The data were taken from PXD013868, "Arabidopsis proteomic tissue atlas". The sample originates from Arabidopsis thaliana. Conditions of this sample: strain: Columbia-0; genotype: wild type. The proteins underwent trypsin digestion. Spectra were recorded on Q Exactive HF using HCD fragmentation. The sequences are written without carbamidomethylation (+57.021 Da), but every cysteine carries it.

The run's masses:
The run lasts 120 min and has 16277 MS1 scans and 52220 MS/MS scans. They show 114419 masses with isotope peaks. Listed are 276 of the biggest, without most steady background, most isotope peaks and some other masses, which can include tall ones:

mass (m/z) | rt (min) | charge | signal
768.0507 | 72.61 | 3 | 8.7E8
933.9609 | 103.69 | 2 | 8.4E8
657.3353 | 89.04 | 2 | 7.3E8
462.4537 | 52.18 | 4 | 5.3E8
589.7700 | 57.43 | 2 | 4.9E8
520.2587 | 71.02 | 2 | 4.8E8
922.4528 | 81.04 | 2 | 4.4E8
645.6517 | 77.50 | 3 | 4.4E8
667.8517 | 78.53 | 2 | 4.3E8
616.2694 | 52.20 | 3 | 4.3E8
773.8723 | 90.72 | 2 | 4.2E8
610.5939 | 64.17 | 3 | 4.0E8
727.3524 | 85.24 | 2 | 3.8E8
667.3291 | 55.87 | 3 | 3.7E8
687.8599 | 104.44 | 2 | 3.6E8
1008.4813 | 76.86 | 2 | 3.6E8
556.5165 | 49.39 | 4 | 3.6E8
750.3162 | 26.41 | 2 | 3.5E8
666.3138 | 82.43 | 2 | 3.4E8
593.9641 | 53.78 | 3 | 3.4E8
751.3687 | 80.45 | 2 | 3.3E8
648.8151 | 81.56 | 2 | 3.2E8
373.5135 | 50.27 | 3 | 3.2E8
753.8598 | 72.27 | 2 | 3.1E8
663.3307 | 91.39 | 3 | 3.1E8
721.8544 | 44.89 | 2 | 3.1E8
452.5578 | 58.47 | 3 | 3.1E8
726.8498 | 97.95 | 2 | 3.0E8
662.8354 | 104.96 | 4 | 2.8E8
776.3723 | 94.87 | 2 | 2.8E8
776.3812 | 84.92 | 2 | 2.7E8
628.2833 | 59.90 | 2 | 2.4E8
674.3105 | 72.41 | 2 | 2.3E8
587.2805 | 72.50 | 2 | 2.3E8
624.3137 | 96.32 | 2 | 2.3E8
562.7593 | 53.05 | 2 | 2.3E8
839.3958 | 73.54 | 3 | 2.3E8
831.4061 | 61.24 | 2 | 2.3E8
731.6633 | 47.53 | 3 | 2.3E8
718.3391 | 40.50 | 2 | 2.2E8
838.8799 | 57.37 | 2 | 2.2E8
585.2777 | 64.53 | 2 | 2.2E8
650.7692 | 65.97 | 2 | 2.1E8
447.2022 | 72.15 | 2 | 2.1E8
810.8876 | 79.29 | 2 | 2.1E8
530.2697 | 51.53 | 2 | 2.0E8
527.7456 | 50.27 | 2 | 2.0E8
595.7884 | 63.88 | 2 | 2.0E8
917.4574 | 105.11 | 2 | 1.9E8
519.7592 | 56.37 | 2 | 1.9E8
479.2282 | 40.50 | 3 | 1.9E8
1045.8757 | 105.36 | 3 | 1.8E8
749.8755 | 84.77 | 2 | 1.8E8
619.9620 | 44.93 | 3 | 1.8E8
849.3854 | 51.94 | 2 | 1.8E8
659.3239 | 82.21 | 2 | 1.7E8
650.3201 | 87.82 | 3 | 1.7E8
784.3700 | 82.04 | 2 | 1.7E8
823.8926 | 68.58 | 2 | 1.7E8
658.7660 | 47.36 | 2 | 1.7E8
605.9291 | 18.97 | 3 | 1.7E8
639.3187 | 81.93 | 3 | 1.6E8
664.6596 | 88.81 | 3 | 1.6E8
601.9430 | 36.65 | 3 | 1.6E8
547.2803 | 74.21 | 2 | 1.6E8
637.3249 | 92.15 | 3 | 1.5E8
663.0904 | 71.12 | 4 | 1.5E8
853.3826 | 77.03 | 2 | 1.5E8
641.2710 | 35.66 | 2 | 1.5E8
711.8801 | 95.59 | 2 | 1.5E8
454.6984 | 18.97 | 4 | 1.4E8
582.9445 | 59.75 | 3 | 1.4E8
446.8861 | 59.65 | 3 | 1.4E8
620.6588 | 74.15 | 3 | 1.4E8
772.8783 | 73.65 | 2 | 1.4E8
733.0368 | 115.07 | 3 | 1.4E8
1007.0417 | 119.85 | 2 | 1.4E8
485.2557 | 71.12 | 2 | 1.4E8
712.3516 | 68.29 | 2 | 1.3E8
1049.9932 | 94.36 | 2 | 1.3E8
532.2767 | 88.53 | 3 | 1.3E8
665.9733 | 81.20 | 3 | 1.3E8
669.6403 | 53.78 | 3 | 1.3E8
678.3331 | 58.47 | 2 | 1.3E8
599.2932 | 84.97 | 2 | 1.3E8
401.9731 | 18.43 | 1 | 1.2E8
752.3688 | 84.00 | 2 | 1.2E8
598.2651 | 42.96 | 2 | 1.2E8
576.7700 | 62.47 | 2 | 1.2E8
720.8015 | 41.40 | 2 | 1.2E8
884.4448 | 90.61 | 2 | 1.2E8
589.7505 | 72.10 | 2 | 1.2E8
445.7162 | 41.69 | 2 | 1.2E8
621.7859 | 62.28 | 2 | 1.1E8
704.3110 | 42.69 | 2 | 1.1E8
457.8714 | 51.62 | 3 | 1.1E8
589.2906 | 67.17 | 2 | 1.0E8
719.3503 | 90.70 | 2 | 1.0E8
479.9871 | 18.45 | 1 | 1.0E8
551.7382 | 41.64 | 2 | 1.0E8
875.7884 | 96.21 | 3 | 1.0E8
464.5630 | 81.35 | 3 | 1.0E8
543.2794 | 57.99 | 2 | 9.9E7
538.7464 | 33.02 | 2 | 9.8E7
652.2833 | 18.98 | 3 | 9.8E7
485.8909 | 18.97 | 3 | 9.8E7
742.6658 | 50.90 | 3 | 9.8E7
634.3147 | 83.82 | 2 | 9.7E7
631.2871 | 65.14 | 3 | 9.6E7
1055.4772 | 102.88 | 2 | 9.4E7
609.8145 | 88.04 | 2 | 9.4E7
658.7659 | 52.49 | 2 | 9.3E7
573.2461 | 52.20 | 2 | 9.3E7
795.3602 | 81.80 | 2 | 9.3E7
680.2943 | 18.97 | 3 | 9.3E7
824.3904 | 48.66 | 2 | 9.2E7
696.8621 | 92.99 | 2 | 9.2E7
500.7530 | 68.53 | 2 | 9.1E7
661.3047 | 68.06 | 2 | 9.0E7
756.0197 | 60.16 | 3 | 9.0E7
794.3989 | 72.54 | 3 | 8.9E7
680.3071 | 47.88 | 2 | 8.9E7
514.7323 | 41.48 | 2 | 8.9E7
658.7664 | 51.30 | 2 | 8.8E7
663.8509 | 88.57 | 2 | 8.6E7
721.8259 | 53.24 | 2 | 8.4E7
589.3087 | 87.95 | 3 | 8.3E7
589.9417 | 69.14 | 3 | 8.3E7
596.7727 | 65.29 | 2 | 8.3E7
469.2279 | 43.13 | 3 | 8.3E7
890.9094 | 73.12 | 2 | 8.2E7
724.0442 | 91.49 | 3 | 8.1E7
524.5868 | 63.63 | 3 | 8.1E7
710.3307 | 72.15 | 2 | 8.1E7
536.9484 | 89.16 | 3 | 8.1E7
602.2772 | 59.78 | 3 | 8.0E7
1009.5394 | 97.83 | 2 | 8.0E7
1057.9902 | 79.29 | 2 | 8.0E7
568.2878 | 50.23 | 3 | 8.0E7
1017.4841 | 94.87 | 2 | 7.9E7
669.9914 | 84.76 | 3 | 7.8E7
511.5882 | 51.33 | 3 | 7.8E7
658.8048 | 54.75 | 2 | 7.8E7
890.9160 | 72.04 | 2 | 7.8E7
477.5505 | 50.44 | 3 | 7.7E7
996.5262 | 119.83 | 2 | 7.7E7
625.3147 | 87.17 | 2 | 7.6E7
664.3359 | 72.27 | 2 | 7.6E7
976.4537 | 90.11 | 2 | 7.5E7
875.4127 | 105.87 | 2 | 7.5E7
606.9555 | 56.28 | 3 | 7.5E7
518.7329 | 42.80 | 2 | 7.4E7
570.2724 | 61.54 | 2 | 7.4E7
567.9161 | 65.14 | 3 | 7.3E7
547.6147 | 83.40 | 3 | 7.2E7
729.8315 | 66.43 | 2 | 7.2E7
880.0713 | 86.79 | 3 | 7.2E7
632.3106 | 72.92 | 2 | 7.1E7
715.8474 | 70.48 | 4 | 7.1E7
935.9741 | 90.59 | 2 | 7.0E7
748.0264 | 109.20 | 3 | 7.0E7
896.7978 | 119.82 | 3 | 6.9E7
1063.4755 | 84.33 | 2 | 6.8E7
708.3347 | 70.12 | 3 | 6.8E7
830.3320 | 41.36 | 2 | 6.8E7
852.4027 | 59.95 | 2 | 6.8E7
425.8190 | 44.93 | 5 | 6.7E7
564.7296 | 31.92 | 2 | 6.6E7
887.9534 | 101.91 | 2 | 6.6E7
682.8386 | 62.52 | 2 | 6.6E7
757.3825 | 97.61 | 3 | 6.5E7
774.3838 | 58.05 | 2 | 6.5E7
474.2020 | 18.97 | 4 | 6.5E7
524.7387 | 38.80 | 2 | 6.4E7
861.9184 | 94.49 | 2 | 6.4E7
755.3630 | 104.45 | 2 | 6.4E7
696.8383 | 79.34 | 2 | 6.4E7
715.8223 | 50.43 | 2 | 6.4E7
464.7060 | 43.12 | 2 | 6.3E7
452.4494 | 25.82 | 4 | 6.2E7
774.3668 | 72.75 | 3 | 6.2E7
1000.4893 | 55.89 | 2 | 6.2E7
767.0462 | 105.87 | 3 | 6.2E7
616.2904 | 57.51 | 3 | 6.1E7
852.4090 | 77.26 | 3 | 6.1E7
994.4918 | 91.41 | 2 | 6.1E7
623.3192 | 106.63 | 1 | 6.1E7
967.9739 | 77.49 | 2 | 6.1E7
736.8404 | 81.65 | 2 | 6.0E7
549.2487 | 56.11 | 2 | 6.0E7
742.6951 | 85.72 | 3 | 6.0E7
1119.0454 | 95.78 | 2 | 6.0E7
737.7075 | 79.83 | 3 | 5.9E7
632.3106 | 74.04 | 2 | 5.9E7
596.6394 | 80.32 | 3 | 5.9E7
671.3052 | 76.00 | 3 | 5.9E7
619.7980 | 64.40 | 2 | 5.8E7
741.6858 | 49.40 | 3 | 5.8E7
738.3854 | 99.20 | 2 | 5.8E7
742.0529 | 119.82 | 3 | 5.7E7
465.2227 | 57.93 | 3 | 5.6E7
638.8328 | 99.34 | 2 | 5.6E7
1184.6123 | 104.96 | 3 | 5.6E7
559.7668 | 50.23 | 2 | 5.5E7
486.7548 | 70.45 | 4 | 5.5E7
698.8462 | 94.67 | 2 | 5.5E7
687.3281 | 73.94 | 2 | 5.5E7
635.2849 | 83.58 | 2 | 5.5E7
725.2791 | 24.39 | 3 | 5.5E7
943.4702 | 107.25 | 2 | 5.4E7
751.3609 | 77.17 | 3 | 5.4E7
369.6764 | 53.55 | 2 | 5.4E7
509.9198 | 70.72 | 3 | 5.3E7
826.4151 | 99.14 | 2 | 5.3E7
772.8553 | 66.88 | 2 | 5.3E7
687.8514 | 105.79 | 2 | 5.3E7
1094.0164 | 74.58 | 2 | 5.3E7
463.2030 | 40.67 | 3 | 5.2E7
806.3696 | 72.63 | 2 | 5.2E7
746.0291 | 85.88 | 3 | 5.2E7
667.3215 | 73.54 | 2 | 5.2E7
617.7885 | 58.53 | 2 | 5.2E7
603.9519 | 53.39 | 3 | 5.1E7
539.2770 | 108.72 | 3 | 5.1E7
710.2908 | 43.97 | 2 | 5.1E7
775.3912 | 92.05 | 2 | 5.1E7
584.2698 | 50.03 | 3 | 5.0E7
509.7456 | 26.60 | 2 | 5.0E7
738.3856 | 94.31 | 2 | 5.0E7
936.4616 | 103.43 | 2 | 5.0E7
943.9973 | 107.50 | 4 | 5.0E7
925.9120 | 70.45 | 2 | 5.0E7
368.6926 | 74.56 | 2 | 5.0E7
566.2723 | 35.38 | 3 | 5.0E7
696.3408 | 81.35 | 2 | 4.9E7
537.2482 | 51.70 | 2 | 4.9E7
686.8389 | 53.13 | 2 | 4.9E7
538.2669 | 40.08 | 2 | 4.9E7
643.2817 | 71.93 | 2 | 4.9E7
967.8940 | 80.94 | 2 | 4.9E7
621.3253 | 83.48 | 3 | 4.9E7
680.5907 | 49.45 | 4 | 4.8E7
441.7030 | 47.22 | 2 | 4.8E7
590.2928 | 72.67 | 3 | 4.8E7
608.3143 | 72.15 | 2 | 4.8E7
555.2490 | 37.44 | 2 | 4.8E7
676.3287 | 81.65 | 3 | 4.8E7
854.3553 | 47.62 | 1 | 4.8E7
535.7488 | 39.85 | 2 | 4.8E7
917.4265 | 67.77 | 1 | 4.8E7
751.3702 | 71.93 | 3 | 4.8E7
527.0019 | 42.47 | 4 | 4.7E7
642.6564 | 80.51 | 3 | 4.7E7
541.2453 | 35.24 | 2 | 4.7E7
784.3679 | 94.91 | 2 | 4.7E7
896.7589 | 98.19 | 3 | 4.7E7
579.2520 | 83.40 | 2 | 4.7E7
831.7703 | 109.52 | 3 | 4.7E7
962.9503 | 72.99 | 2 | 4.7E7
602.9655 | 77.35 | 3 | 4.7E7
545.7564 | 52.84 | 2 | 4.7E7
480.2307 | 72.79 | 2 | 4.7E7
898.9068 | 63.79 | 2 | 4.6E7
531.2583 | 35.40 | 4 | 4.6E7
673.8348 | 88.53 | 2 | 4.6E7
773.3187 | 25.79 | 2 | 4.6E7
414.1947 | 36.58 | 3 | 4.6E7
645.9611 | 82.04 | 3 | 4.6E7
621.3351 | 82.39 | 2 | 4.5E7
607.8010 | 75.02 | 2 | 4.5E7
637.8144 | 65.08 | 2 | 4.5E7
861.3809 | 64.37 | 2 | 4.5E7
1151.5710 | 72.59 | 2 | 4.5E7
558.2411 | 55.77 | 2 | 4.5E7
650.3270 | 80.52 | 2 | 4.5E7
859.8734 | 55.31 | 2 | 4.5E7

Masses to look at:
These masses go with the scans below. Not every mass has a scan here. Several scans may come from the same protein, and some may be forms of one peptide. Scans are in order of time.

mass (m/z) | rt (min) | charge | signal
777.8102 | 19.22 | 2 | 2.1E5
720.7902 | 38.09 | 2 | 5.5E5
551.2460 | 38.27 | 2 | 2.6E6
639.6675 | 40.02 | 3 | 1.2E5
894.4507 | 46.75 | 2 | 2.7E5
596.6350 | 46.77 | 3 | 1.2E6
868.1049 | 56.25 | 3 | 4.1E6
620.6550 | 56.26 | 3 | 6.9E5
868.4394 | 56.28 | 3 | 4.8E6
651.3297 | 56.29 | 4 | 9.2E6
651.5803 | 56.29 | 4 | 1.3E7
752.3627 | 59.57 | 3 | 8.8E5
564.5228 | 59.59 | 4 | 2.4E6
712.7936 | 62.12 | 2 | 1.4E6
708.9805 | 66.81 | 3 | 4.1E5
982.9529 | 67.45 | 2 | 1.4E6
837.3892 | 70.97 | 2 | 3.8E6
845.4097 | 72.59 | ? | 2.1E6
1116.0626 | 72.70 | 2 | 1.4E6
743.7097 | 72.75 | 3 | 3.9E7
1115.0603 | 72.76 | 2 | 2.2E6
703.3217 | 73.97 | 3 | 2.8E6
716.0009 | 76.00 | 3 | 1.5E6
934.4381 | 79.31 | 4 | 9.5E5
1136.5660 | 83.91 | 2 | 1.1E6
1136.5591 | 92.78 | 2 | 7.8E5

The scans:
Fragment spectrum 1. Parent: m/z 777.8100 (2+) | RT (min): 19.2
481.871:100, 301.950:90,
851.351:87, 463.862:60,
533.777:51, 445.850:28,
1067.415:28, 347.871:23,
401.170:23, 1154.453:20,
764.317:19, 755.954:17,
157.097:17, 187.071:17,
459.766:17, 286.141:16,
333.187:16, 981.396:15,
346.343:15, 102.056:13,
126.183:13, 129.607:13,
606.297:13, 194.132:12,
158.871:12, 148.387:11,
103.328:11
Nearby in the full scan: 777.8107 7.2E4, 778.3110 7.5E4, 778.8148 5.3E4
Peak labels: immonium E at 102.056, b2 at 157.097, b3 at 286.141, y3 at 333.187, b4 at 401.170, y7 at 764.317, y8 at 851.351, y10 at 1067.415, y11 at 1154.453
Putative peptide: VGEDSSESSDNDASR, near certain, 99%
Protein: Probable protein S-acyltransferase 5 (PAT05, Q9M306)

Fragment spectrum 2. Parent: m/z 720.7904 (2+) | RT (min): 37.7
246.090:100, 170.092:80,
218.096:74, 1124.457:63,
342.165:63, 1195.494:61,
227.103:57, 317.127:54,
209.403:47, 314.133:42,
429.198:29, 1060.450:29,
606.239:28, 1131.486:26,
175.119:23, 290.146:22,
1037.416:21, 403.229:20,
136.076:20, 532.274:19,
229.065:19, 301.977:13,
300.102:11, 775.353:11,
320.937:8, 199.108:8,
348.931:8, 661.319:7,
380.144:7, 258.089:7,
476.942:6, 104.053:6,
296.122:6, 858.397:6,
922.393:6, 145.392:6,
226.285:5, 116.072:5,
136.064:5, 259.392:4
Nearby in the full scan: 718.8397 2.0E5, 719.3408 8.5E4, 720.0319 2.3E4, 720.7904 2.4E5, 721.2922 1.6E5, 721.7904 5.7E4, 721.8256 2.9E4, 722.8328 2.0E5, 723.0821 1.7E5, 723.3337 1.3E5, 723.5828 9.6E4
Peak labels: immonium M at 104.053, y1 at 175.119, a2 at 218.096, b2-17 at 229.065, b2 at 246.090, y2 at 290.146, b3-17 at 300.102, b3 at 317.127, y3 at 403.229, y4 at 532.274, y5 at 661.319, y6 at 775.353, y7-64 at 858.397, y7 at 922.393, y8 at 1037.416, y9-64 at 1060.450, y9 at 1124.457, y10-64 at 1131.486, y10 at 1195.494
Putative peptide: NMASDM(+15.99)NEELDR, near certain, 99%
Protein: Syntaxin-71 (SYP71, Q9SF29)

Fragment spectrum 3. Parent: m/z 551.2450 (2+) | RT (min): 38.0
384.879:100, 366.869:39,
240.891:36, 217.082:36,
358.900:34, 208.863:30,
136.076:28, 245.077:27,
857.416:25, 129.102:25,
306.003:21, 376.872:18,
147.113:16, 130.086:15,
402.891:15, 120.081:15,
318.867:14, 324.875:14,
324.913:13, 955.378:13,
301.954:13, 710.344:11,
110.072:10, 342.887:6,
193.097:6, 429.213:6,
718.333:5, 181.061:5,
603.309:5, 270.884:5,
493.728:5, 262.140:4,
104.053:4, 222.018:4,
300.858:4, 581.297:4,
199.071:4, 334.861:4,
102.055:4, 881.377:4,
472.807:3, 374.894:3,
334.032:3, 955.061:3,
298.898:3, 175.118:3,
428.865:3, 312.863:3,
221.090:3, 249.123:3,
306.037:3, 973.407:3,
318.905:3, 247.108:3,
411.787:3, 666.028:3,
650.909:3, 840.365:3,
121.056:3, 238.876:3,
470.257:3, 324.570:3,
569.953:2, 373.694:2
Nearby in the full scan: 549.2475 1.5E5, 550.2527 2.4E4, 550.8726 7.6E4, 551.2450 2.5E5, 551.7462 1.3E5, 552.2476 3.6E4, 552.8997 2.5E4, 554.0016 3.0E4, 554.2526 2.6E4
Peak labels: immonium E at 102.055, immonium F at 120.081, y1-18 at 129.102, y1-17 at 130.086, immonium Y at 136.076, y1 at 147.113, a2 at 217.082, b2 at 245.077, y2 at 262.140, y6^2 at 429.213, y7^2 at 493.728, y4 at 581.297, y5 at 710.344, y6 at 857.416, b7 at 955.378
Putative peptide: DEFERYDK, near certain, 99%
Protein: Phosphomannomutase (PMM, O80840)

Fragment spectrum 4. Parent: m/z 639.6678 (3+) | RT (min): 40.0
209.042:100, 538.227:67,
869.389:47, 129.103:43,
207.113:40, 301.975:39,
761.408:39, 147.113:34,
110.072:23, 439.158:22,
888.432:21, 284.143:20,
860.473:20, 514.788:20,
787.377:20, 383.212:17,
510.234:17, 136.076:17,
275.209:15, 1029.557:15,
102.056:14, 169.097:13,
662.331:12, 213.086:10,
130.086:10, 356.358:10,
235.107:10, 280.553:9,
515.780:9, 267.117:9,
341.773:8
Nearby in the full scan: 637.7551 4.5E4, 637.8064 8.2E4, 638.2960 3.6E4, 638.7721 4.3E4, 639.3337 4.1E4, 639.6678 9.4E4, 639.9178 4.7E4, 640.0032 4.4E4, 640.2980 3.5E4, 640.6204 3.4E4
Peak labels: immonium E at 102.056, y1-18 at 129.103, y1-17 at 130.086, y1 at 147.113, y2 at 275.209, y9^2 at 514.788, y5 at 662.331, y6 at 761.408, b7 at 787.377, y7 at 860.473, b8 at 888.432
Putative peptide: KAEEVTETPAVVEEEKK via the M+1 peak, very likely, 90%
Protein: Cytosolic calcium-binding protein 2 (CCaP2, O65370)

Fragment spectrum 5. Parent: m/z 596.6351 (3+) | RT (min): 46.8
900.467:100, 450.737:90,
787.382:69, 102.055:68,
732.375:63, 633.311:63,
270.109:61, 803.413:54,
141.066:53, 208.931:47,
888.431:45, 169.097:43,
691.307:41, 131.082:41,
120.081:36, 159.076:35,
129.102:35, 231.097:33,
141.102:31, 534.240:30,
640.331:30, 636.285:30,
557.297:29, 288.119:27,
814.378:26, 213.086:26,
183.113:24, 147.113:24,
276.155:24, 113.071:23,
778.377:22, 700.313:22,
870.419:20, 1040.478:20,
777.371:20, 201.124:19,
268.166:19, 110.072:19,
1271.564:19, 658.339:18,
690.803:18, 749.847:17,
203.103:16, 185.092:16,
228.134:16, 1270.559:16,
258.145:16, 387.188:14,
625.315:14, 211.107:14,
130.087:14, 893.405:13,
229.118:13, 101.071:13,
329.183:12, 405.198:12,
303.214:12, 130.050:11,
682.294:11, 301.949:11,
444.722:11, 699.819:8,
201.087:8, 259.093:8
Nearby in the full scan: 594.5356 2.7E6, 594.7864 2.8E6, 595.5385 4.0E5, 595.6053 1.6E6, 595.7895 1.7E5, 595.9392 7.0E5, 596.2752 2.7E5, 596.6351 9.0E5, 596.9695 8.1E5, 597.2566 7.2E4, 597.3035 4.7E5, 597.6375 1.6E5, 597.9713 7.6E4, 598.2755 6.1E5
Peak labels: immonium E at 102.055, y1-18 at 129.102, y1-17 at 130.087, internal PA-28 at 141.102, y1 at 147.113, internal PA at 169.097, b2-17 at 183.113, internal AE at 201.087, internal VT at 201.124, y3^2 at 203.103, internal EV-18 at 211.107, internal TE-18 at 213.086, internal EV at 229.118, internal TE at 231.097, y2-18 at 258.145, internal EE at 259.093, internal PAV at 268.166, y2 at 276.155, b3 at 329.183, y3-18 at 387.188, y3 at 405.198, b8^2 at 444.722, y8^2 at 450.737, y4 at 534.240, b5 at 557.297, internal PAVVEE at 625.315, y5 at 633.311, b6-18 at 640.331, b6 at 658.339, y6 at 732.375, b7 at 787.382, y7 at 803.413, b8-18 at 870.419, b8 at 888.431, y8 at 900.467
Putative peptide: KAEEVTETPAVVEEEK, near certain, 99%
Protein: Cytosolic calcium-binding protein 2 (CCaP2, O65370)

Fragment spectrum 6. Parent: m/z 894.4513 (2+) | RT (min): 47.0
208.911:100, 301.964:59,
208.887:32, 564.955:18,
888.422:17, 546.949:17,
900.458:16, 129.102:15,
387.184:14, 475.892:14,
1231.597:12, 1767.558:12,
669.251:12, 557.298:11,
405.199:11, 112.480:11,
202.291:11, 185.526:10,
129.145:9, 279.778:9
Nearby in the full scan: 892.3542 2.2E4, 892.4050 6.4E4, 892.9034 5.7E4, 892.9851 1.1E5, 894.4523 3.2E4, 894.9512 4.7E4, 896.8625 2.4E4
The same neutral mass as scan 5, at another charge and at about the same time. Recurring here: that scan's b5, b8, y3 and y8.
Peak labels: y1-18 at 129.102, y3-18 at 387.184, y3 at 405.199, b5 at 557.298, b8 at 888.422, y8 at 900.458, y11 at 1231.597
Putative peptide: KAEEVTETPAVVEEEK, toss-up, 60%
Protein: Cytosolic calcium-binding protein 2 (CCaP2, O65370), if the peptide is right

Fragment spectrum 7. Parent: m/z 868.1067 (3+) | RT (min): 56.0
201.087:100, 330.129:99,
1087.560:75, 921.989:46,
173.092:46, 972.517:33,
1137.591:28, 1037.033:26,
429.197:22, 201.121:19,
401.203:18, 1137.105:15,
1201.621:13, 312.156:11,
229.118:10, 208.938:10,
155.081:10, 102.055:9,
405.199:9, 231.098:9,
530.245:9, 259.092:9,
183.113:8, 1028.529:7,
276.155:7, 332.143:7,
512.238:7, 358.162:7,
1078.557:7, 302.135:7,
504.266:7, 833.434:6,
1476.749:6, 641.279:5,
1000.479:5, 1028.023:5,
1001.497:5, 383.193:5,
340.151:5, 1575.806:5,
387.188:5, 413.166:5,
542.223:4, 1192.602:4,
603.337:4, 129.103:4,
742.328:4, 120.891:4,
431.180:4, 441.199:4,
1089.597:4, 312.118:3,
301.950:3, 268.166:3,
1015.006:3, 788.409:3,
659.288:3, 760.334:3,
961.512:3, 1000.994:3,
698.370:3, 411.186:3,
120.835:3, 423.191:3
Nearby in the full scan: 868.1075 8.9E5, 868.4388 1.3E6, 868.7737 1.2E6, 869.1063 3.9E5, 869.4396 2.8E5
Peak labels: immonium E at 102.055, y1-18 at 129.103, a2 at 173.092, b2 at 201.087, internal EV at 229.118, internal TE at 231.098, internal EE at 259.092, internal PAV at 268.166, y2 at 276.155, a3 at 302.135, b3-18 at 312.118, b3 at 330.129, internal TET at 332.143, internal EEV-18 at 340.151, internal EEV at 358.162, y3-18 at 387.188, a4 at 401.203, y3 at 405.199, b4-18 at 411.186, b4 at 429.197, y4 at 504.266, b5-18 at 512.238, b5 at 530.245, y5 at 603.337, b6-18 at 641.279, b6 at 659.288, b7-18 at 742.328, b7 at 760.334, y13^2 at 788.409, y7 at 833.434, y16^2 at 921.989, y8 at 961.512, y17^2 at 972.517, b18^2 at 1000.479, y18-18^2 at 1028.023, y18-17^2 at 1028.529, y18^2 at 1037.033, y19-18^2 at 1078.557, y19^2 at 1087.560, y20^2 at 1137.105, y21-18^2 at 1192.602, y21^2 at 1201.621, y12 at 1476.749, y13 at 1575.806
Putative peptide: AEEVTETPAVVEEEKKTEVVEEK, near certain, 99%
Protein: Cytosolic calcium-binding protein 2 (CCaP2, O65370)

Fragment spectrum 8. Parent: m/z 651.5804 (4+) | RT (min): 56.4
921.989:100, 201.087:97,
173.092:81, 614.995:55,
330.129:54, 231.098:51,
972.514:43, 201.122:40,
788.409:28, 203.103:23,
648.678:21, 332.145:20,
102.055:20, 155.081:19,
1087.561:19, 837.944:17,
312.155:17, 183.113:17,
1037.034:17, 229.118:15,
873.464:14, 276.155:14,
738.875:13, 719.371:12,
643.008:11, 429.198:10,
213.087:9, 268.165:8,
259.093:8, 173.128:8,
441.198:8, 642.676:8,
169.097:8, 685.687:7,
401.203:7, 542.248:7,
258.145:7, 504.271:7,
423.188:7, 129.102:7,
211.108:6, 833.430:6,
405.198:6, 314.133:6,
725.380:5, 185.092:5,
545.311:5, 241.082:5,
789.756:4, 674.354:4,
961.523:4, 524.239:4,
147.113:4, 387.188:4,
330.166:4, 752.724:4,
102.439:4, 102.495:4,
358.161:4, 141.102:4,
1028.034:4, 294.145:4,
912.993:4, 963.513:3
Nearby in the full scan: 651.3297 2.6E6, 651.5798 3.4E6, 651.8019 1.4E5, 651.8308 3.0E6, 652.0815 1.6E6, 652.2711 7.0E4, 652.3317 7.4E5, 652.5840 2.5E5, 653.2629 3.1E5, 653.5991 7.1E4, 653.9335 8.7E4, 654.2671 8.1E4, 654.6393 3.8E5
Peak labels: immonium E at 102.055, y1-18 at 129.102, internal PA-28 at 141.102, y1 at 147.113, internal PA at 169.097, a2 at 173.092, internal VT-28 at 173.128, internal VT-18 at 183.113, b2 at 201.087, internal VT at 201.122, y3^2 at 203.103, internal EV-18 at 211.108, internal TE-18 at 213.087, internal EV at 229.118, internal TE at 231.098, internal EE-18 at 241.082, y2-18 at 258.145, internal EE at 259.093, internal PAV at 268.165, y2 at 276.155, internal EVT-18 at 312.155, internal TET-18 at 314.133, b3 at 330.129, internal EVT at 330.166, internal TET at 332.145, internal EEV at 358.161, y3-18 at 387.188, a4 at 401.203, y3 at 405.198, b4 at 429.198, y4 at 504.271, y9^2 at 545.311, y16^3 at 614.995, y17^3 at 648.678, y11^2 at 674.354, y19^3 at 725.380, y12^2 at 738.875, y13^2 at 788.409, y7 at 833.430, y14^2 at 837.944, y15^2 at 873.464, y16^2 at 921.989, y8 at 961.523, y17-18^2 at 963.513, y17^2 at 972.514, y18-18^2 at 1028.034, y18^2 at 1037.034, y19^2 at 1087.561
Putative peptide: AEEVTETPAVVEEEKKTEVVEEK via the M+1 peak, near certain, 99%
Protein: Cytosolic calcium-binding protein 2 (CCaP2, O65370)

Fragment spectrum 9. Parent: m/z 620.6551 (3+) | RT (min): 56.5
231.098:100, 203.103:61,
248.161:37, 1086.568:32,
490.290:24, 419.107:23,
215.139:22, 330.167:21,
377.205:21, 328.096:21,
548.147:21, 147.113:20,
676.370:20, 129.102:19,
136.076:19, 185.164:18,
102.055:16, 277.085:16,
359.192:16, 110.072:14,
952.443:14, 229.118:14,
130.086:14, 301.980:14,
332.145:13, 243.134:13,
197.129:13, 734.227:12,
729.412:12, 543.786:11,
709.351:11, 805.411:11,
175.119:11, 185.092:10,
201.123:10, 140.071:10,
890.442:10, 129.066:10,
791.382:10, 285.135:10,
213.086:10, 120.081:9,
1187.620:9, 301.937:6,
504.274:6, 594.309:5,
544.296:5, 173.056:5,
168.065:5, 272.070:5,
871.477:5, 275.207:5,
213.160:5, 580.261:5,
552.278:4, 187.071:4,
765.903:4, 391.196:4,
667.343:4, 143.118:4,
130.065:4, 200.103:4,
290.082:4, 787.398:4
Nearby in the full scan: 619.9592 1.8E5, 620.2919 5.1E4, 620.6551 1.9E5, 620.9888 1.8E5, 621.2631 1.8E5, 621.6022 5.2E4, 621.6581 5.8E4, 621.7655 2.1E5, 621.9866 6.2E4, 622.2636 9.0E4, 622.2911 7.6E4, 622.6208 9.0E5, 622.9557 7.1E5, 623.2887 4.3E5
Peak labels: immonium E at 102.055, y1-18 at 129.102, y1-17 at 130.086, y1 at 147.113, a2 at 203.103, b2-18 at 213.086, b2 at 231.098, y2 at 275.207, b3 at 330.167, internal TET at 332.145, y9^2 at 543.786, b5 at 544.296, y10^2 at 594.309, y12^2 at 709.351, y13^2 at 765.903, y6 at 791.382, y7 at 890.442, y9 at 1086.568, y10 at 1187.620
Putative peptide: TEVITETPVVEEEEKK, near certain, 99%
Protein: Cytosolic calcium-binding protein 2 (CCaP2, O65370)
Likely co-fragmented peptide: ECM(+15.99)EWLETK (2+), giving y2 at 248.161, b2 at 290.082, y3 at 377.205, y4 at 490.290, y5 at 676.370, y6 at 805.411, y7 at 952.443

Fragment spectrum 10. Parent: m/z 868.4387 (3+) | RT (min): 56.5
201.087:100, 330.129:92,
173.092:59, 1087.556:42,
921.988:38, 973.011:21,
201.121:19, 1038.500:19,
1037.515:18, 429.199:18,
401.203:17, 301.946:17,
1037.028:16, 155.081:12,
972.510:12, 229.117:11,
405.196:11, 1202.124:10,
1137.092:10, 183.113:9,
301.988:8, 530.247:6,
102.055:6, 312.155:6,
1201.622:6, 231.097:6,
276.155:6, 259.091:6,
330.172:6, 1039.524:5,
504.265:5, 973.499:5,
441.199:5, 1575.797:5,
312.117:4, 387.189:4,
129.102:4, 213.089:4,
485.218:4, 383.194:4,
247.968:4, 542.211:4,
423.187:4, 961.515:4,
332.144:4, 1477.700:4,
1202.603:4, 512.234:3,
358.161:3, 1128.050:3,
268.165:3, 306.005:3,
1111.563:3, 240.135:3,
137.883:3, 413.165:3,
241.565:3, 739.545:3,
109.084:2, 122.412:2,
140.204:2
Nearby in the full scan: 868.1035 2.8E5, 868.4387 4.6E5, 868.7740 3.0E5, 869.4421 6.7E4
Peak labels: immonium E at 102.055, y1-18 at 129.102, a2 at 173.092, b2 at 201.087, internal EV at 229.117, internal TE at 231.097, internal EE at 259.091, internal PAV at 268.165, y2 at 276.155, b3-18 at 312.117, b3 at 330.129, internal TET at 332.144, internal EEV at 358.161, y3-18 at 387.189, a4 at 401.203, y3 at 405.196, b4 at 429.199, y4 at 504.265, b5-18 at 512.234, b5 at 530.247, y16^2 at 921.988, y8 at 961.515, y17^2 at 972.510, y17^2 13C at 973.011, y18^2 at 1037.028, y19^2 at 1087.556, y20^2 at 1137.092, y21^2 at 1201.622, y21^2 13C at 1202.124, y13 at 1575.797
Putative peptide: AEEVTETPAVVEEEKKTEVVEEK via the M+1 peak, near certain, 99%
Protein: Cytosolic calcium-binding protein 2 (CCaP2, O65370)

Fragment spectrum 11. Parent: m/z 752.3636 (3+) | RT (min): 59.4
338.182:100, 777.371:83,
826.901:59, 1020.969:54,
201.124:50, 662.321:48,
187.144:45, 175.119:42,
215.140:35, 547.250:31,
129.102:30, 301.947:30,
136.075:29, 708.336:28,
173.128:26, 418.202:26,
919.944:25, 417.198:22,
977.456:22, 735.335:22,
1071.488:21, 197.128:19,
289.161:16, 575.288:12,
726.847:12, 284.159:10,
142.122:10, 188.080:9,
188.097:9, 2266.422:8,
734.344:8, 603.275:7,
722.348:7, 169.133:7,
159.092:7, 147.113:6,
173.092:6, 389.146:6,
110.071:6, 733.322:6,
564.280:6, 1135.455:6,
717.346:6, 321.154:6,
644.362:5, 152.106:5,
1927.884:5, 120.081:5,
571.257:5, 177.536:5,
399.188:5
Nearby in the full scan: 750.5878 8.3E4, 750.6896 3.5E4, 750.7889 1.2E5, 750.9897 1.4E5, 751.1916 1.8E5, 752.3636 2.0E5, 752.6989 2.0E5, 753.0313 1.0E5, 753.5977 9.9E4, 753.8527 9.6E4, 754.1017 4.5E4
Peak labels: immonium H at 110.071, immonium W at 159.092, internal VT-28 at 173.128, y1 at 175.119, a2 at 187.144, b2-18 at 197.128, internal VT at 201.124, b2 at 215.140, b3-18 at 284.159, y2 at 289.161, internal SDW at 389.146, b4-18 at 399.188, b4 at 417.198, y3 at 418.202, b5 at 603.275, y11^2 at 662.321, y6 at 717.346, y12^2 at 726.847, y13^2 at 777.371, y14^2 at 826.901, y15^2 at 919.944, y16^2 at 977.456, y17^2 at 1020.969, y18^2 at 1071.488
Putative peptide: LTSDWVTEPSRHELADENR, near certain, 99%
Protein: Hexosyltransferase GAUT11 (GAUT11, Q949Q1)

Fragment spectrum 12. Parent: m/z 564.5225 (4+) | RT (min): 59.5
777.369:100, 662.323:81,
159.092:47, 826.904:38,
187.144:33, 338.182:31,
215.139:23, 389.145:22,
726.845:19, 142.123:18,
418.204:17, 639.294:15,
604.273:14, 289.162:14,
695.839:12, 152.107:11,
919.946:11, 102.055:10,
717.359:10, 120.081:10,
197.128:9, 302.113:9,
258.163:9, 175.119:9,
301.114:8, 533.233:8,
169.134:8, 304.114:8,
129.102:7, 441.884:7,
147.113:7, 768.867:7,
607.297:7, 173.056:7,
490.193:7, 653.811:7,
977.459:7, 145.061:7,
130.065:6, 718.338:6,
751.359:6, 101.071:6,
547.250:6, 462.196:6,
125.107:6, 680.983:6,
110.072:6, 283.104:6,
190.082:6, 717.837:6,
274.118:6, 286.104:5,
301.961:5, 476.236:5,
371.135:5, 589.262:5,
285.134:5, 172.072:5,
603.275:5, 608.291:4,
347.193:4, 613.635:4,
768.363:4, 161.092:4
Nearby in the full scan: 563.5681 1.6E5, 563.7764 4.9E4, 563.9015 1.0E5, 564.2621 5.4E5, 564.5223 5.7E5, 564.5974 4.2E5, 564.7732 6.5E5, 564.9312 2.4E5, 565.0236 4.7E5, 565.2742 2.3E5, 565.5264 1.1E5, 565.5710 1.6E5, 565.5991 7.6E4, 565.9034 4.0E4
Same neutral mass as scan 11, at another charge and at about the same time. The peaks in common include that scan's y3, y6, y11^2, y12^2, y13^2, y14^2, y15^2 and y16^2.
Peak labels: immonium E at 102.055, immonium H at 110.072, immonium W at 159.092, y1 at 175.119, a2 at 187.144, b2-18 at 197.128, b2 at 215.139, internal DW-28 at 274.118, internal TSD-18 at 286.104, y2 at 289.162, internal DW at 302.113, internal TSD at 304.114, internal SDW-18 at 371.135, internal SDW at 389.145, y3 at 418.204, y11^3 at 441.884, internal TSDW at 490.193, y4 at 533.233, b5 at 603.275, y5 at 604.273, internal PSRHE at 607.297, y15^3 at 613.635, y11-17^2 at 653.811, y11^2 at 662.323, y17^3 at 680.983, y6 at 717.359, y12-18^2 at 717.837, y12-17^2 at 718.338, y12^2 at 726.845, y13-18^2 at 768.363, y13-18^2 13C at 768.867, y13^2 at 777.369, y14^2 at 826.904, y15^2 at 919.946, y16^2 at 977.459
Putative peptide: LTSDWVTEPSRHELADENR, near certain, 99%
Protein: Hexosyltransferase GAUT11 (GAUT11, Q949Q1)

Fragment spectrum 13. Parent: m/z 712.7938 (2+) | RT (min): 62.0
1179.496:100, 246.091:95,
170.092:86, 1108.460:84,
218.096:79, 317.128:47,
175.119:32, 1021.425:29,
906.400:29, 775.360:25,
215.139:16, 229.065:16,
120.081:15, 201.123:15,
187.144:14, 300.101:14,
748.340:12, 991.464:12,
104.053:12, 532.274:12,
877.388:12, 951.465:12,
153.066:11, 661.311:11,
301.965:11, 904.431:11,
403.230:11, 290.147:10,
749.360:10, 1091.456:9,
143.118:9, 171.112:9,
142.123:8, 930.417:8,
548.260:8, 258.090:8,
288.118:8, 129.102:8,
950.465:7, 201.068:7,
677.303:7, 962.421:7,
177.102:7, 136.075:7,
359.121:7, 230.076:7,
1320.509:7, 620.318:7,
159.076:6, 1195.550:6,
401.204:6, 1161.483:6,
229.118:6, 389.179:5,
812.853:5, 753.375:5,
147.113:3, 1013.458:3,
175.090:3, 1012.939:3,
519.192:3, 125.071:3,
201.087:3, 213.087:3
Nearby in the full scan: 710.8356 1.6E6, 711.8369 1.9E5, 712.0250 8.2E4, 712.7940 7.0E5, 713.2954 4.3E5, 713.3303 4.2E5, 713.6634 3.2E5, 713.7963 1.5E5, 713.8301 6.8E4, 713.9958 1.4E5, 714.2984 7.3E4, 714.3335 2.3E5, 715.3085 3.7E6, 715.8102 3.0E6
Relative to scan 2, the neutral mass is about 15.99 Da lighter. The peaks in common include that scan's b2, b3, y1, y2, y3, y4, y5 and y6. Moved by the same mass: scan 2's y7 to 906.400, y8 to 1021.425, y9 to 1108.460, y10 to 1179.496.
Peak labels: immonium M at 104.053, internal AS at 159.076, y1 at 175.119, internal LD-28 at 201.123, a2 at 218.096, b2-17 at 229.065, internal LD at 229.118, b2 at 246.091, y2 at 290.147, b3-17 at 300.101, b3 at 317.128, y3 at 403.230, b5 at 519.192, y4 at 532.274, y5 at 661.311, y6 at 775.360, y7 at 906.400, y8 at 1021.425, y9 at 1108.460, y10-18 at 1161.483, y10 at 1179.496
Putative peptide: NMASDMNEELDR, near certain, 99%
Protein: Syntaxin-71 (SYP71, Q9SF29)

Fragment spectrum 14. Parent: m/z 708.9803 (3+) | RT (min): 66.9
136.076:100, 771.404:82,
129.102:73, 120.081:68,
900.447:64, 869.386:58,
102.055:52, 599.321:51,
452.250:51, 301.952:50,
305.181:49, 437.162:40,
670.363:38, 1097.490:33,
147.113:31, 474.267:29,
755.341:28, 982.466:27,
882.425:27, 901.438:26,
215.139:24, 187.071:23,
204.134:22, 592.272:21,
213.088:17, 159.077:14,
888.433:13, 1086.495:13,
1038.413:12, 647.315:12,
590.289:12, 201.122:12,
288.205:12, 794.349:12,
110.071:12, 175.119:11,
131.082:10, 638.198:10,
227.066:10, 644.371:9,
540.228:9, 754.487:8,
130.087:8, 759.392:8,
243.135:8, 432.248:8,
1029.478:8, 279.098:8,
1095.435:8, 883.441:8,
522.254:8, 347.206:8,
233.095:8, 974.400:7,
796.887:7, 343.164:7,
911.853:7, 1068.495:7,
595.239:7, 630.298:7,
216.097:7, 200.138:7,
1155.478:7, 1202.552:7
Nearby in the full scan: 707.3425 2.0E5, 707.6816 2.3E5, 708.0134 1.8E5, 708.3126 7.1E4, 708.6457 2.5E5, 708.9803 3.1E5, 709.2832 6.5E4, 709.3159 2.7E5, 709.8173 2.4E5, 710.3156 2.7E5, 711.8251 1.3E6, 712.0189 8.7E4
Peak labels: immonium E at 102.055, immonium F at 120.081, y1-18 at 129.102, y1-17 at 130.087, internal GT-28 at 131.082, y1 at 147.113, internal GT at 159.077, internal EG at 187.071, b2 at 200.138, y3 at 305.181, b3 at 347.206, y4 at 452.250, b5 at 590.289, y11-18^2 at 592.272, y5 at 599.321, b6-17 at 630.298, b6 at 647.315, y6 at 670.363, y7 at 771.404, b7 at 794.349, y8-18 at 882.425, y8 at 900.447, y9 at 1029.478, b9 at 1038.413, y10-18 at 1068.495, y10 at 1086.495, b10 at 1095.435
Putative peptide: KAFNEGM(+15.99)EDGEETAFFGTK via the M+1 peak, near certain, 99%
Protein: 1-aminocyclopropane-1-carboxylate oxidase 5 (At1g77330, Q0WPW4)

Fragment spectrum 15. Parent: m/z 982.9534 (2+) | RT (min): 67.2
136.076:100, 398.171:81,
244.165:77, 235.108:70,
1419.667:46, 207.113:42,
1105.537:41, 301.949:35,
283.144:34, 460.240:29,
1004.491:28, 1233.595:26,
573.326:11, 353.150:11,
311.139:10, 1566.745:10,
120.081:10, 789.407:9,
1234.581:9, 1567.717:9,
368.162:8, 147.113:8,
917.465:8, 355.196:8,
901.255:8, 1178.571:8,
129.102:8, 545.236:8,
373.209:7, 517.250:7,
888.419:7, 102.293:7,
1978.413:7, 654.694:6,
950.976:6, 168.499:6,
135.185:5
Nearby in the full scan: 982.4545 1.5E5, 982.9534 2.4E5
Peak labels: immonium F at 120.081, y1-18 at 129.102, immonium Y at 136.076, y1 at 147.113, a2 at 207.113, b2 at 235.108, y2 at 244.165, internal YF-28 at 283.144, internal YF at 311.139, y3-18 at 355.196, internal YFG at 368.162, y3 at 373.209, b3 at 398.171, y4 at 460.240, b4 at 545.236, y5 at 573.326, y7 at 789.407, y8 at 917.465, y9 at 1004.491, y10 at 1105.537, y11 at 1233.595, y13 at 1419.667, y14 at 1566.745
Putative peptide: AYYFGEQTSQDTISEPK via the M+1 peak, near certain, 99%
Protein: Hexosyltransferase GAUT11 (GAUT11, Q949Q1)

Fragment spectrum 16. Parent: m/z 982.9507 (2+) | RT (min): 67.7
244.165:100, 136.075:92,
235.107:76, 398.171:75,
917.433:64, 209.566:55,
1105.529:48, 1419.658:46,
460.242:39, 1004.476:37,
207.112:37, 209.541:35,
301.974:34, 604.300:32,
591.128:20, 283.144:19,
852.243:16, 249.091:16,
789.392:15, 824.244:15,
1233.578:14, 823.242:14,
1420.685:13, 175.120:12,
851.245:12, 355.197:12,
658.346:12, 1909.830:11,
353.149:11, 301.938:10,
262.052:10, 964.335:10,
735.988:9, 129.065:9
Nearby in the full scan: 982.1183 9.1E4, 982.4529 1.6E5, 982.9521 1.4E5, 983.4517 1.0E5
Peak labels: immonium Y at 136.075, a2 at 207.112, b2 at 235.107, y2 at 244.165, y3-18 at 355.197, b3 at 398.171, y4 at 460.242, y7 at 789.392, y9 at 1004.476, y10 at 1105.529, y11 at 1233.578, y13 at 1419.658
Putative peptide: AYYFGEQTSQDTISEPK via the M+1 peak, near certain, 99%
Protein: Hexosyltransferase GAUT11 (GAUT11, Q949Q1)

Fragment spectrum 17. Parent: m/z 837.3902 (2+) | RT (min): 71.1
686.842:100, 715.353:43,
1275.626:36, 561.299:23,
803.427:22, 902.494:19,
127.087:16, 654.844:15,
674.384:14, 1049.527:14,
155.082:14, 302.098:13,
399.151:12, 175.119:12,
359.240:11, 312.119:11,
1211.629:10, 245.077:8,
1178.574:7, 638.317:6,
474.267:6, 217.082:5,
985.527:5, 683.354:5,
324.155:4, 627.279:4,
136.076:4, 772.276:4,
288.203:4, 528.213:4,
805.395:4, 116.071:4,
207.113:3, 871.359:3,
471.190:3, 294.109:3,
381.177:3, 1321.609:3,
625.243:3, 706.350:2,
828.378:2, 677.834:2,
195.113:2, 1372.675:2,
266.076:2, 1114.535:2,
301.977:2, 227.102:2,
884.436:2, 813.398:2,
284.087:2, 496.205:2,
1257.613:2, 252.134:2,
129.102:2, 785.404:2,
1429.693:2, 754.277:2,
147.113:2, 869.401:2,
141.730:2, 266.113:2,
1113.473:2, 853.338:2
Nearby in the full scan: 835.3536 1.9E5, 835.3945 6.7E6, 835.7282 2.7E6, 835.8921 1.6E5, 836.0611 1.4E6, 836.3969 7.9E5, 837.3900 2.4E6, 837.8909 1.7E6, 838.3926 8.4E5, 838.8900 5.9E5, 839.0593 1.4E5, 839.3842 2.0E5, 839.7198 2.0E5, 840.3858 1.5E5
Peak labels: internal GP-28 at 127.087, internal GP at 155.082, y1 at 175.119, internal PP at 195.113, a2 at 217.082, internal PE at 227.102, b2 at 245.077, internal GPP at 252.134, b3-18 at 284.087, y2 at 288.203, b3 at 302.098, internal PPE at 324.155, y3 at 359.240, internal EGPP at 381.177, b4 at 399.151, internal PPEM(+15.99) at 471.190, y4 at 474.267, b5 at 496.205, y5 at 561.299, b6 at 625.243, y11^2 at 638.317, y12-64^2 at 654.844, y6 at 674.384, y12-18^2 at 677.834, y13-64^2 at 683.354, y12^2 at 686.842, y13-18^2 at 706.350, y13^2 at 715.353, b7-18 at 754.277, b7 at 772.276, y7 at 803.427, p-18^2 at 828.378, b8-18 at 853.338, y8 at 902.494, y9-64 at 985.527, y9 at 1049.527, b10 at 1113.473, y10 at 1178.574, y11-64 at 1211.629, y11-18 at 1257.613, y11 at 1275.626, y12 at 1372.675, y13 at 1429.693
Putative peptide: DEGPPEM(+15.99)VEISDAIR, near certain, 99%
Protein: Pyrophosphate-energized membrane proton pump 2 (AVPL1, Q56ZN6)

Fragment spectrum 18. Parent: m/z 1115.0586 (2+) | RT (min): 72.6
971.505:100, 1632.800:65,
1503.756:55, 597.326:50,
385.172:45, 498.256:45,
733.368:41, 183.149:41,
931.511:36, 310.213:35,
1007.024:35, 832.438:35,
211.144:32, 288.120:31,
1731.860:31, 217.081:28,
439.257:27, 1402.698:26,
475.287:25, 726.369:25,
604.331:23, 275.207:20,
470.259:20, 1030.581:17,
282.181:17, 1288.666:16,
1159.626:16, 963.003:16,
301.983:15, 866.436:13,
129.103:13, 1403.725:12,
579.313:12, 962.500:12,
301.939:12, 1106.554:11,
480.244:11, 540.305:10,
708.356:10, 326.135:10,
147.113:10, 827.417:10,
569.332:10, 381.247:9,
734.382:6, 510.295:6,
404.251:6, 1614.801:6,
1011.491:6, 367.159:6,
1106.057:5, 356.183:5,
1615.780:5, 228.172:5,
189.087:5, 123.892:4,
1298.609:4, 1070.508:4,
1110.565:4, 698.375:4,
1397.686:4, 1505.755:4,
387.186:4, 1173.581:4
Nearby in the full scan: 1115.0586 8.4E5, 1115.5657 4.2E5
Peak labels: y1-18 at 129.103, y1 at 147.113, internal PI-28 at 183.149, a2 at 189.087, internal PI at 211.144, b2 at 217.081, y2 at 275.207, internal API at 282.181, b3 at 288.120, internal PIV at 310.213, b4-18 at 367.159, internal APIV at 381.247, b4 at 385.172, y3 at 404.251, internal PIVE at 439.257, a5 at 470.259, y4 at 475.287, b5-18 at 480.244, b5 at 498.256, internal PIVET at 540.305, a6 at 569.332, b6-18 at 579.313, b6 at 597.326, y5 at 604.331, a7 at 698.375, b7-18 at 708.356, b7 at 726.369, y6 at 733.368, b8 at 827.417, y7 at 832.438, y15^2 at 866.436, y8 at 931.511, y17-18^2 at 962.500, y17-18^2 13C at 963.003, y17^2 at 971.505, y18^2 at 1007.024, y9 at 1030.581, b10 at 1070.508, p-18^2 at 1106.057, p-17^2 at 1106.554, y10 at 1159.626, y11 at 1288.666, b12 at 1298.609, b13 at 1397.686, y12 at 1402.698, y13 at 1503.756, y14-18 at 1614.801, y14-17 at 1615.780, y14 at 1632.800, y15 at 1731.860
Putative peptide: SEAPIVETNEEVVVEEAEKK, near certain, 99%
Protein: Cytosolic calcium-binding protein 2 (CCaP2, O65370)

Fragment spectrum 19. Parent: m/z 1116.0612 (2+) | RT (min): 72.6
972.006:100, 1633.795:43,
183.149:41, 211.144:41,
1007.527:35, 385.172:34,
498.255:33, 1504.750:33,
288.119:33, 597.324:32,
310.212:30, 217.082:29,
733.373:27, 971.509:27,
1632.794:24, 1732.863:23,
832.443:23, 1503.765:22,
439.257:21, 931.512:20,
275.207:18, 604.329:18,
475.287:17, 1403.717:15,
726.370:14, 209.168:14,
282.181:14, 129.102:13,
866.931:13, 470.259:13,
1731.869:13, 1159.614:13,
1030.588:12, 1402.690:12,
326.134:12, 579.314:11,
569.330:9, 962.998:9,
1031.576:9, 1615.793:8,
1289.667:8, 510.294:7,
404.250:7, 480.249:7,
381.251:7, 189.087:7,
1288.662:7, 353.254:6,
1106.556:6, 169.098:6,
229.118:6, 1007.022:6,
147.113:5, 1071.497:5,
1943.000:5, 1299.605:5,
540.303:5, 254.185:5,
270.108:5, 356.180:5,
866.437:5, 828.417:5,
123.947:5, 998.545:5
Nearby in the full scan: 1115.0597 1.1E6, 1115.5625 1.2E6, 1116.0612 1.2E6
Peak labels: y1-18 at 129.102, y1 at 147.113, internal AP at 169.098, internal PI-28 at 183.149, a2 at 189.087, internal PI at 211.144, b2 at 217.082, internal VE at 229.118, b3-18 at 270.108, y2 at 275.207, internal API at 282.181, b3 at 288.119, internal PIV at 310.212, internal APIV at 381.251, b4 at 385.172, y3 at 404.250, internal PIVE at 439.257, a5 at 470.259, y4 at 475.287, b5-18 at 480.249, b5 at 498.255, internal PIVET at 540.303, a6 at 569.330, b6-18 at 579.314, b6 at 597.324, y5 at 604.329, b7 at 726.370, y6 at 733.373, y7 at 832.443, y15^2 at 866.437, y15^2 13C at 866.931, y8 at 931.512, y17-17^2 at 962.998, y17^2 at 971.509, y17^2 13C at 972.006, y18^2 at 1007.022, y18^2 13C at 1007.527, y9 at 1030.588, p-17^2 at 1106.556, y10 at 1159.614, y11 at 1288.662, y11 13C at 1289.667, y12 at 1402.690, y13 at 1503.765, y14 at 1632.794, y14 13C at 1633.795, y15 at 1731.869, y15 13C at 1732.863
Putative peptide: SEAPIVETNEEVVVEEAEKK via the M+2 peak, very likely, 85%; alternatively SEAPIVETN(+0.98)EEVVVEEAEKK via the M+1 peak, long shot, 10%
Protein: Cytosolic calcium-binding protein 2 (CCaP2, O65370)

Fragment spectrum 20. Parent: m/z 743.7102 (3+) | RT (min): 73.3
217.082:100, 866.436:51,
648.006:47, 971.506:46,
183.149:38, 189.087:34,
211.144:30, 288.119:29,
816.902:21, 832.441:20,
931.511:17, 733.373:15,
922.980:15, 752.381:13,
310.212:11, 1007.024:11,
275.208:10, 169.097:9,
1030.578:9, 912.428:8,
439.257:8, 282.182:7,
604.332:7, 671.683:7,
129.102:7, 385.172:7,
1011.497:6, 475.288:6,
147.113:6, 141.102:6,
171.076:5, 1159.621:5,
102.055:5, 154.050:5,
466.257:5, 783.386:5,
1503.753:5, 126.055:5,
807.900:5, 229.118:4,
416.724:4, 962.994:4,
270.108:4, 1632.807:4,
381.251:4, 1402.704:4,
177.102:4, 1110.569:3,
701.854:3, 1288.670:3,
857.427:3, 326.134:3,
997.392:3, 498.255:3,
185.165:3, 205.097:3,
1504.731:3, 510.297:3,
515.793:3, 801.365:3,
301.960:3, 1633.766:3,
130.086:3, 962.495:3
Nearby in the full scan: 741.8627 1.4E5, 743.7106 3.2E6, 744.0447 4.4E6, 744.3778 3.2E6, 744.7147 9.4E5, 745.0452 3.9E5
The same neutral mass as scan 18, at another charge. Recurring here: that scan's y10, y11, y12, y13, y14, y15^2, y17^2 and y18^2.
Peak labels: immonium E at 102.055, y1-18 at 129.102, y1-17 at 130.086, internal AP-28 at 141.102, y1 at 147.113, internal AP at 169.097, internal PI-28 at 183.149, a2 at 189.087, internal PI at 211.144, b2 at 217.082, internal VE at 229.118, b3-18 at 270.108, y2 at 275.208, internal API at 282.182, b3 at 288.119, internal PIV at 310.212, internal APIV at 381.251, b4 at 385.172, y7^2 at 416.724, internal PIVE at 439.257, y8^2 at 466.257, y4 at 475.288, b5 at 498.255, y9^2 at 515.793, y5 at 604.332, y17^3 at 648.006, y18^3 at 671.683, y12^2 at 701.854, y6 at 733.373, y13^2 at 752.381, y14-18^2 at 807.900, y14^2 at 816.902, y7 at 832.441, y15-18^2 at 857.427, y15^2 at 866.436, y16^2 at 922.980, y8 at 931.511, y17-18^2 at 962.495, y17-17^2 at 962.994, y17^2 at 971.506, y18^2 at 1007.024, y9 at 1030.578, y10 at 1159.621, y11 at 1288.670, y12 at 1402.704, y13 at 1503.753, y14 at 1632.807
Putative peptide: SEAPIVETNEEVVVEEAEKK, near certain, 99%
Protein: Cytosolic calcium-binding protein 2 (CCaP2, O65370)

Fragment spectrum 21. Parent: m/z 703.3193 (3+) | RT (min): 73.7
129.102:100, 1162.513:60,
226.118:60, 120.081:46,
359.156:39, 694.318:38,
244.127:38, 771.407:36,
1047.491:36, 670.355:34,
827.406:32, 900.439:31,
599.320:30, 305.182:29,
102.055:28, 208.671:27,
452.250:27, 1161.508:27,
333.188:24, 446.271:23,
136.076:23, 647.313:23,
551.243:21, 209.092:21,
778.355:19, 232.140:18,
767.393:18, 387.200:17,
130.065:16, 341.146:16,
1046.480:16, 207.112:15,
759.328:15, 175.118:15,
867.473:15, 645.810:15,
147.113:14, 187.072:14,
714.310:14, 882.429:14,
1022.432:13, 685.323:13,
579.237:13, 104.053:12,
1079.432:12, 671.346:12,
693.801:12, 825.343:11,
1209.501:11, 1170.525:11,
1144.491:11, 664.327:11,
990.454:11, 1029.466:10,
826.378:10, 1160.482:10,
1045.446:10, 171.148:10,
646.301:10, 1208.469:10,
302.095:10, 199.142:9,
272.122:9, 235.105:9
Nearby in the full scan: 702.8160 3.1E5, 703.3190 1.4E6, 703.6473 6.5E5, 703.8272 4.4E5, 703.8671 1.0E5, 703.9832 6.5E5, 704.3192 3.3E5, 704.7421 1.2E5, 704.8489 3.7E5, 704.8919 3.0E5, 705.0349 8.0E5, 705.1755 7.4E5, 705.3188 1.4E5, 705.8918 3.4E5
Peak labels: immonium E at 102.055, immonium M at 104.053, immonium F at 120.081, y1-18 at 129.102, y1 at 147.113, y3 at 305.182, y4 at 452.250, y5 at 599.320, b6 at 647.313, y6 at 670.355, y7 at 771.407, b7 at 778.355, y8-18 at 882.429, y8 at 900.439, b9 at 1022.432, b10 at 1079.432, b11 at 1208.469
Putative peptide: KAFNEGMEDGEETAFFGTK, very likely, 90%
Protein: 1-aminocyclopropane-1-carboxylate oxidase 5 (At1g77330, Q0WPW4)

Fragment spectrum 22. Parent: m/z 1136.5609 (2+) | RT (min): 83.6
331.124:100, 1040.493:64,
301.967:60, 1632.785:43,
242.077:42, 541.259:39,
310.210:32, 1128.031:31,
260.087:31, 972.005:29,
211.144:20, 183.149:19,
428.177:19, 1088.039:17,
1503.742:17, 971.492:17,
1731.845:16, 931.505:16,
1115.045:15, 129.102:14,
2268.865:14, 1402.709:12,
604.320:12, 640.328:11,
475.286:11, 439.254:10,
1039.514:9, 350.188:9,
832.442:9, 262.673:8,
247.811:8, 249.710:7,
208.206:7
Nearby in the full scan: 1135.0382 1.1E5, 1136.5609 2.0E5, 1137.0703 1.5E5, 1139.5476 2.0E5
Relative to scan 20, the neutral mass is about 43.00 Da heavier. Recurring here: scan 20's y4, y5, y7, y8, y12, y13, y14 and y17^2. Moved by the same mass: scan 20's b2 to 260.087, b3 to 331.124, b4 to 428.177, b5 to 541.259.
Peak labels: y1-18 at 129.102, internal PI-28 at 183.149, internal PI at 211.144, b2-18 at 242.077, b2 at 260.087, internal PIV at 310.210, b3 at 331.124, b4 at 428.177, internal PIVE at 439.254, y4 at 475.286, b5 at 541.259, y5 at 604.320, b6 at 640.328, y7 at 832.442, y8 at 931.505, y17^2 at 971.492, p-17^2 at 1128.031, y12 at 1402.709, y13 at 1503.742, y14 at 1632.785, y15 at 1731.845
Putative peptide: (+43.01)-SEAPIVETNEEVVVEEAEKK, very likely, 90%
Protein: Cytosolic calcium-binding protein 2 (CCaP2, O65370)

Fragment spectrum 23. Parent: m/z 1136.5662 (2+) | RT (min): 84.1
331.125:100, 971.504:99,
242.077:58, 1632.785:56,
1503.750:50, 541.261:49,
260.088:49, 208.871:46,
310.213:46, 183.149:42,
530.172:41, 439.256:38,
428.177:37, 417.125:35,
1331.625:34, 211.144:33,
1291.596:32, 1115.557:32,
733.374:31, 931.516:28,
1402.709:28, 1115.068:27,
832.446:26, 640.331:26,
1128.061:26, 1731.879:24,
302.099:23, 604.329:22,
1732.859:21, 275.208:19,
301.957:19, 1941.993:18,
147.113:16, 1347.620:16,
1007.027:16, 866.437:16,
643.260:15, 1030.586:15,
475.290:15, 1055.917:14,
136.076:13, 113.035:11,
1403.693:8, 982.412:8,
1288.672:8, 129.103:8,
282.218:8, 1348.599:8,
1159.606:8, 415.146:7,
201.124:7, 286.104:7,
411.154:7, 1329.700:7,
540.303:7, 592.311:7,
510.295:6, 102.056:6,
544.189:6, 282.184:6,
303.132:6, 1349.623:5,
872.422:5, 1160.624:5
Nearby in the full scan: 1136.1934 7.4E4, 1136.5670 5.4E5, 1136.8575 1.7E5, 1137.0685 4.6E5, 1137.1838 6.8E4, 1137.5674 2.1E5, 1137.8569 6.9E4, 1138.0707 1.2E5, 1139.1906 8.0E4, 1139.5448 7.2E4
The same precursor as scan 22. Shared peaks include that scan's y5, y7, y8, y12, y13, y14, y15 and y17^2.
Peak labels: immonium E at 102.056, y1-18 at 129.103, y1 at 147.113, internal PI-28 at 183.149, internal PI at 211.144, b2-18 at 242.077, b2 at 260.088, y2 at 275.208, internal API at 282.184, a3 at 303.132, internal PIV at 310.213, b3 at 331.125, b4 at 428.177, internal PIVE at 439.256, y4 at 475.290, internal PIVET at 540.303, b5 at 541.261, y5 at 604.329, b6 at 640.331, y6 at 733.374, y7 at 832.446, y15^2 at 866.437, y8 at 931.516, y17^2 at 971.504, y18^2 at 1007.027, y9 at 1030.586, p-17^2 at 1128.061, y10 at 1159.606, y11 at 1288.672, y12 at 1402.709, y13 at 1503.750, y14 at 1632.785, y15 at 1731.879, y17 at 1941.993
Putative peptide: (+43.01)-SEAPIVETNEEVVVEEAEKK, very likely, 90%
Protein: Cytosolic calcium-binding protein 2 (CCaP2, O65370)

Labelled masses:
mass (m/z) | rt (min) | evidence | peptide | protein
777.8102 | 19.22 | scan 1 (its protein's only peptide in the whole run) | VGEDSSESSDNDASR | PAT05 (rests on one peptide)
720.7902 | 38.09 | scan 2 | NMASDM(+15.99)NEELDR | SYP71
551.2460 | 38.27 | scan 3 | DEFERYDK | PMM
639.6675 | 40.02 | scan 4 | KAEEVTETPAVVEEEKK via the M+1 peak | CCaP2
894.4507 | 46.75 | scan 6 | KAEEVTETPAVVEEEK (uncertain) | CCaP2, if the peptide is right
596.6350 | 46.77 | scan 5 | KAEEVTETPAVVEEEK | CCaP2
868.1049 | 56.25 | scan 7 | AEEVTETPAVVEEEKKTEVVEEK | CCaP2
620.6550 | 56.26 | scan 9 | TEVITETPVVEEEEKK | CCaP2
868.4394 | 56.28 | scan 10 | AEEVTETPAVVEEEKKTEVVEEK via the M+1 peak | CCaP2
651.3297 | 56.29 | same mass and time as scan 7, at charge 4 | AEEVTETPAVVEEEKKTEVVEEK | CCaP2
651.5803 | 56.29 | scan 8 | AEEVTETPAVVEEEKKTEVVEEK via the M+1 peak | CCaP2
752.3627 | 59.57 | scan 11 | LTSDWVTEPSRHELADENR | GAUT11
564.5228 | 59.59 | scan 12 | LTSDWVTEPSRHELADENR | GAUT11
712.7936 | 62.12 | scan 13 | NMASDMNEELDR | SYP71
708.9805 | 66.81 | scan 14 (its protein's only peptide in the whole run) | KAFNEGM(+15.99)EDGEETAFFGTK via the M+1 peak | At1g77330 (rests on one peptide)
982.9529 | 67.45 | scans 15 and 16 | AYYFGEQTSQDTISEPK via the M+1 peak | GAUT11
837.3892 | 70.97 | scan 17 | DEGPPEM(+15.99)VEISDAIR | AVPL1
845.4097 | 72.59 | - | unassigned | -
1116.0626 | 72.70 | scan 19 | SEAPIVETNEEVVVEEAEKK via the M+2 peak | CCaP2
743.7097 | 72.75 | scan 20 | SEAPIVETNEEVVVEEAEKK | CCaP2
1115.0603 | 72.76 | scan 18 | SEAPIVETNEEVVVEEAEKK | CCaP2
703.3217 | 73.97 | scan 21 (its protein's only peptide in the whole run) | KAFNEGMEDGEETAFFGTK | At1g77330 (rests on one peptide)
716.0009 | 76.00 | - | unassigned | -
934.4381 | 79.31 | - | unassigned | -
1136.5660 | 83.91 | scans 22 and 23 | (+43.01)-SEAPIVETNEEVVVEEAEKK | CCaP2
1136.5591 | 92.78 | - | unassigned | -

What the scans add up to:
- Scans 4, 5, 7, 8, 9, 10, 18, 19, 20, 22 and 23: 5 peptides of Cytosolic calcium-binding protein 2 (CCaP2, O65370). These scans cover residues 49-68 and 83-121 of its 138 residues. Scan 6 may belong here too.
- Scans 11, 12, 15 and 16: 2 peptides of Hexosyltransferase GAUT11 (GAUT11, Q949Q1). These scans cover residues 201-219 and 316-332 of its 537 residues.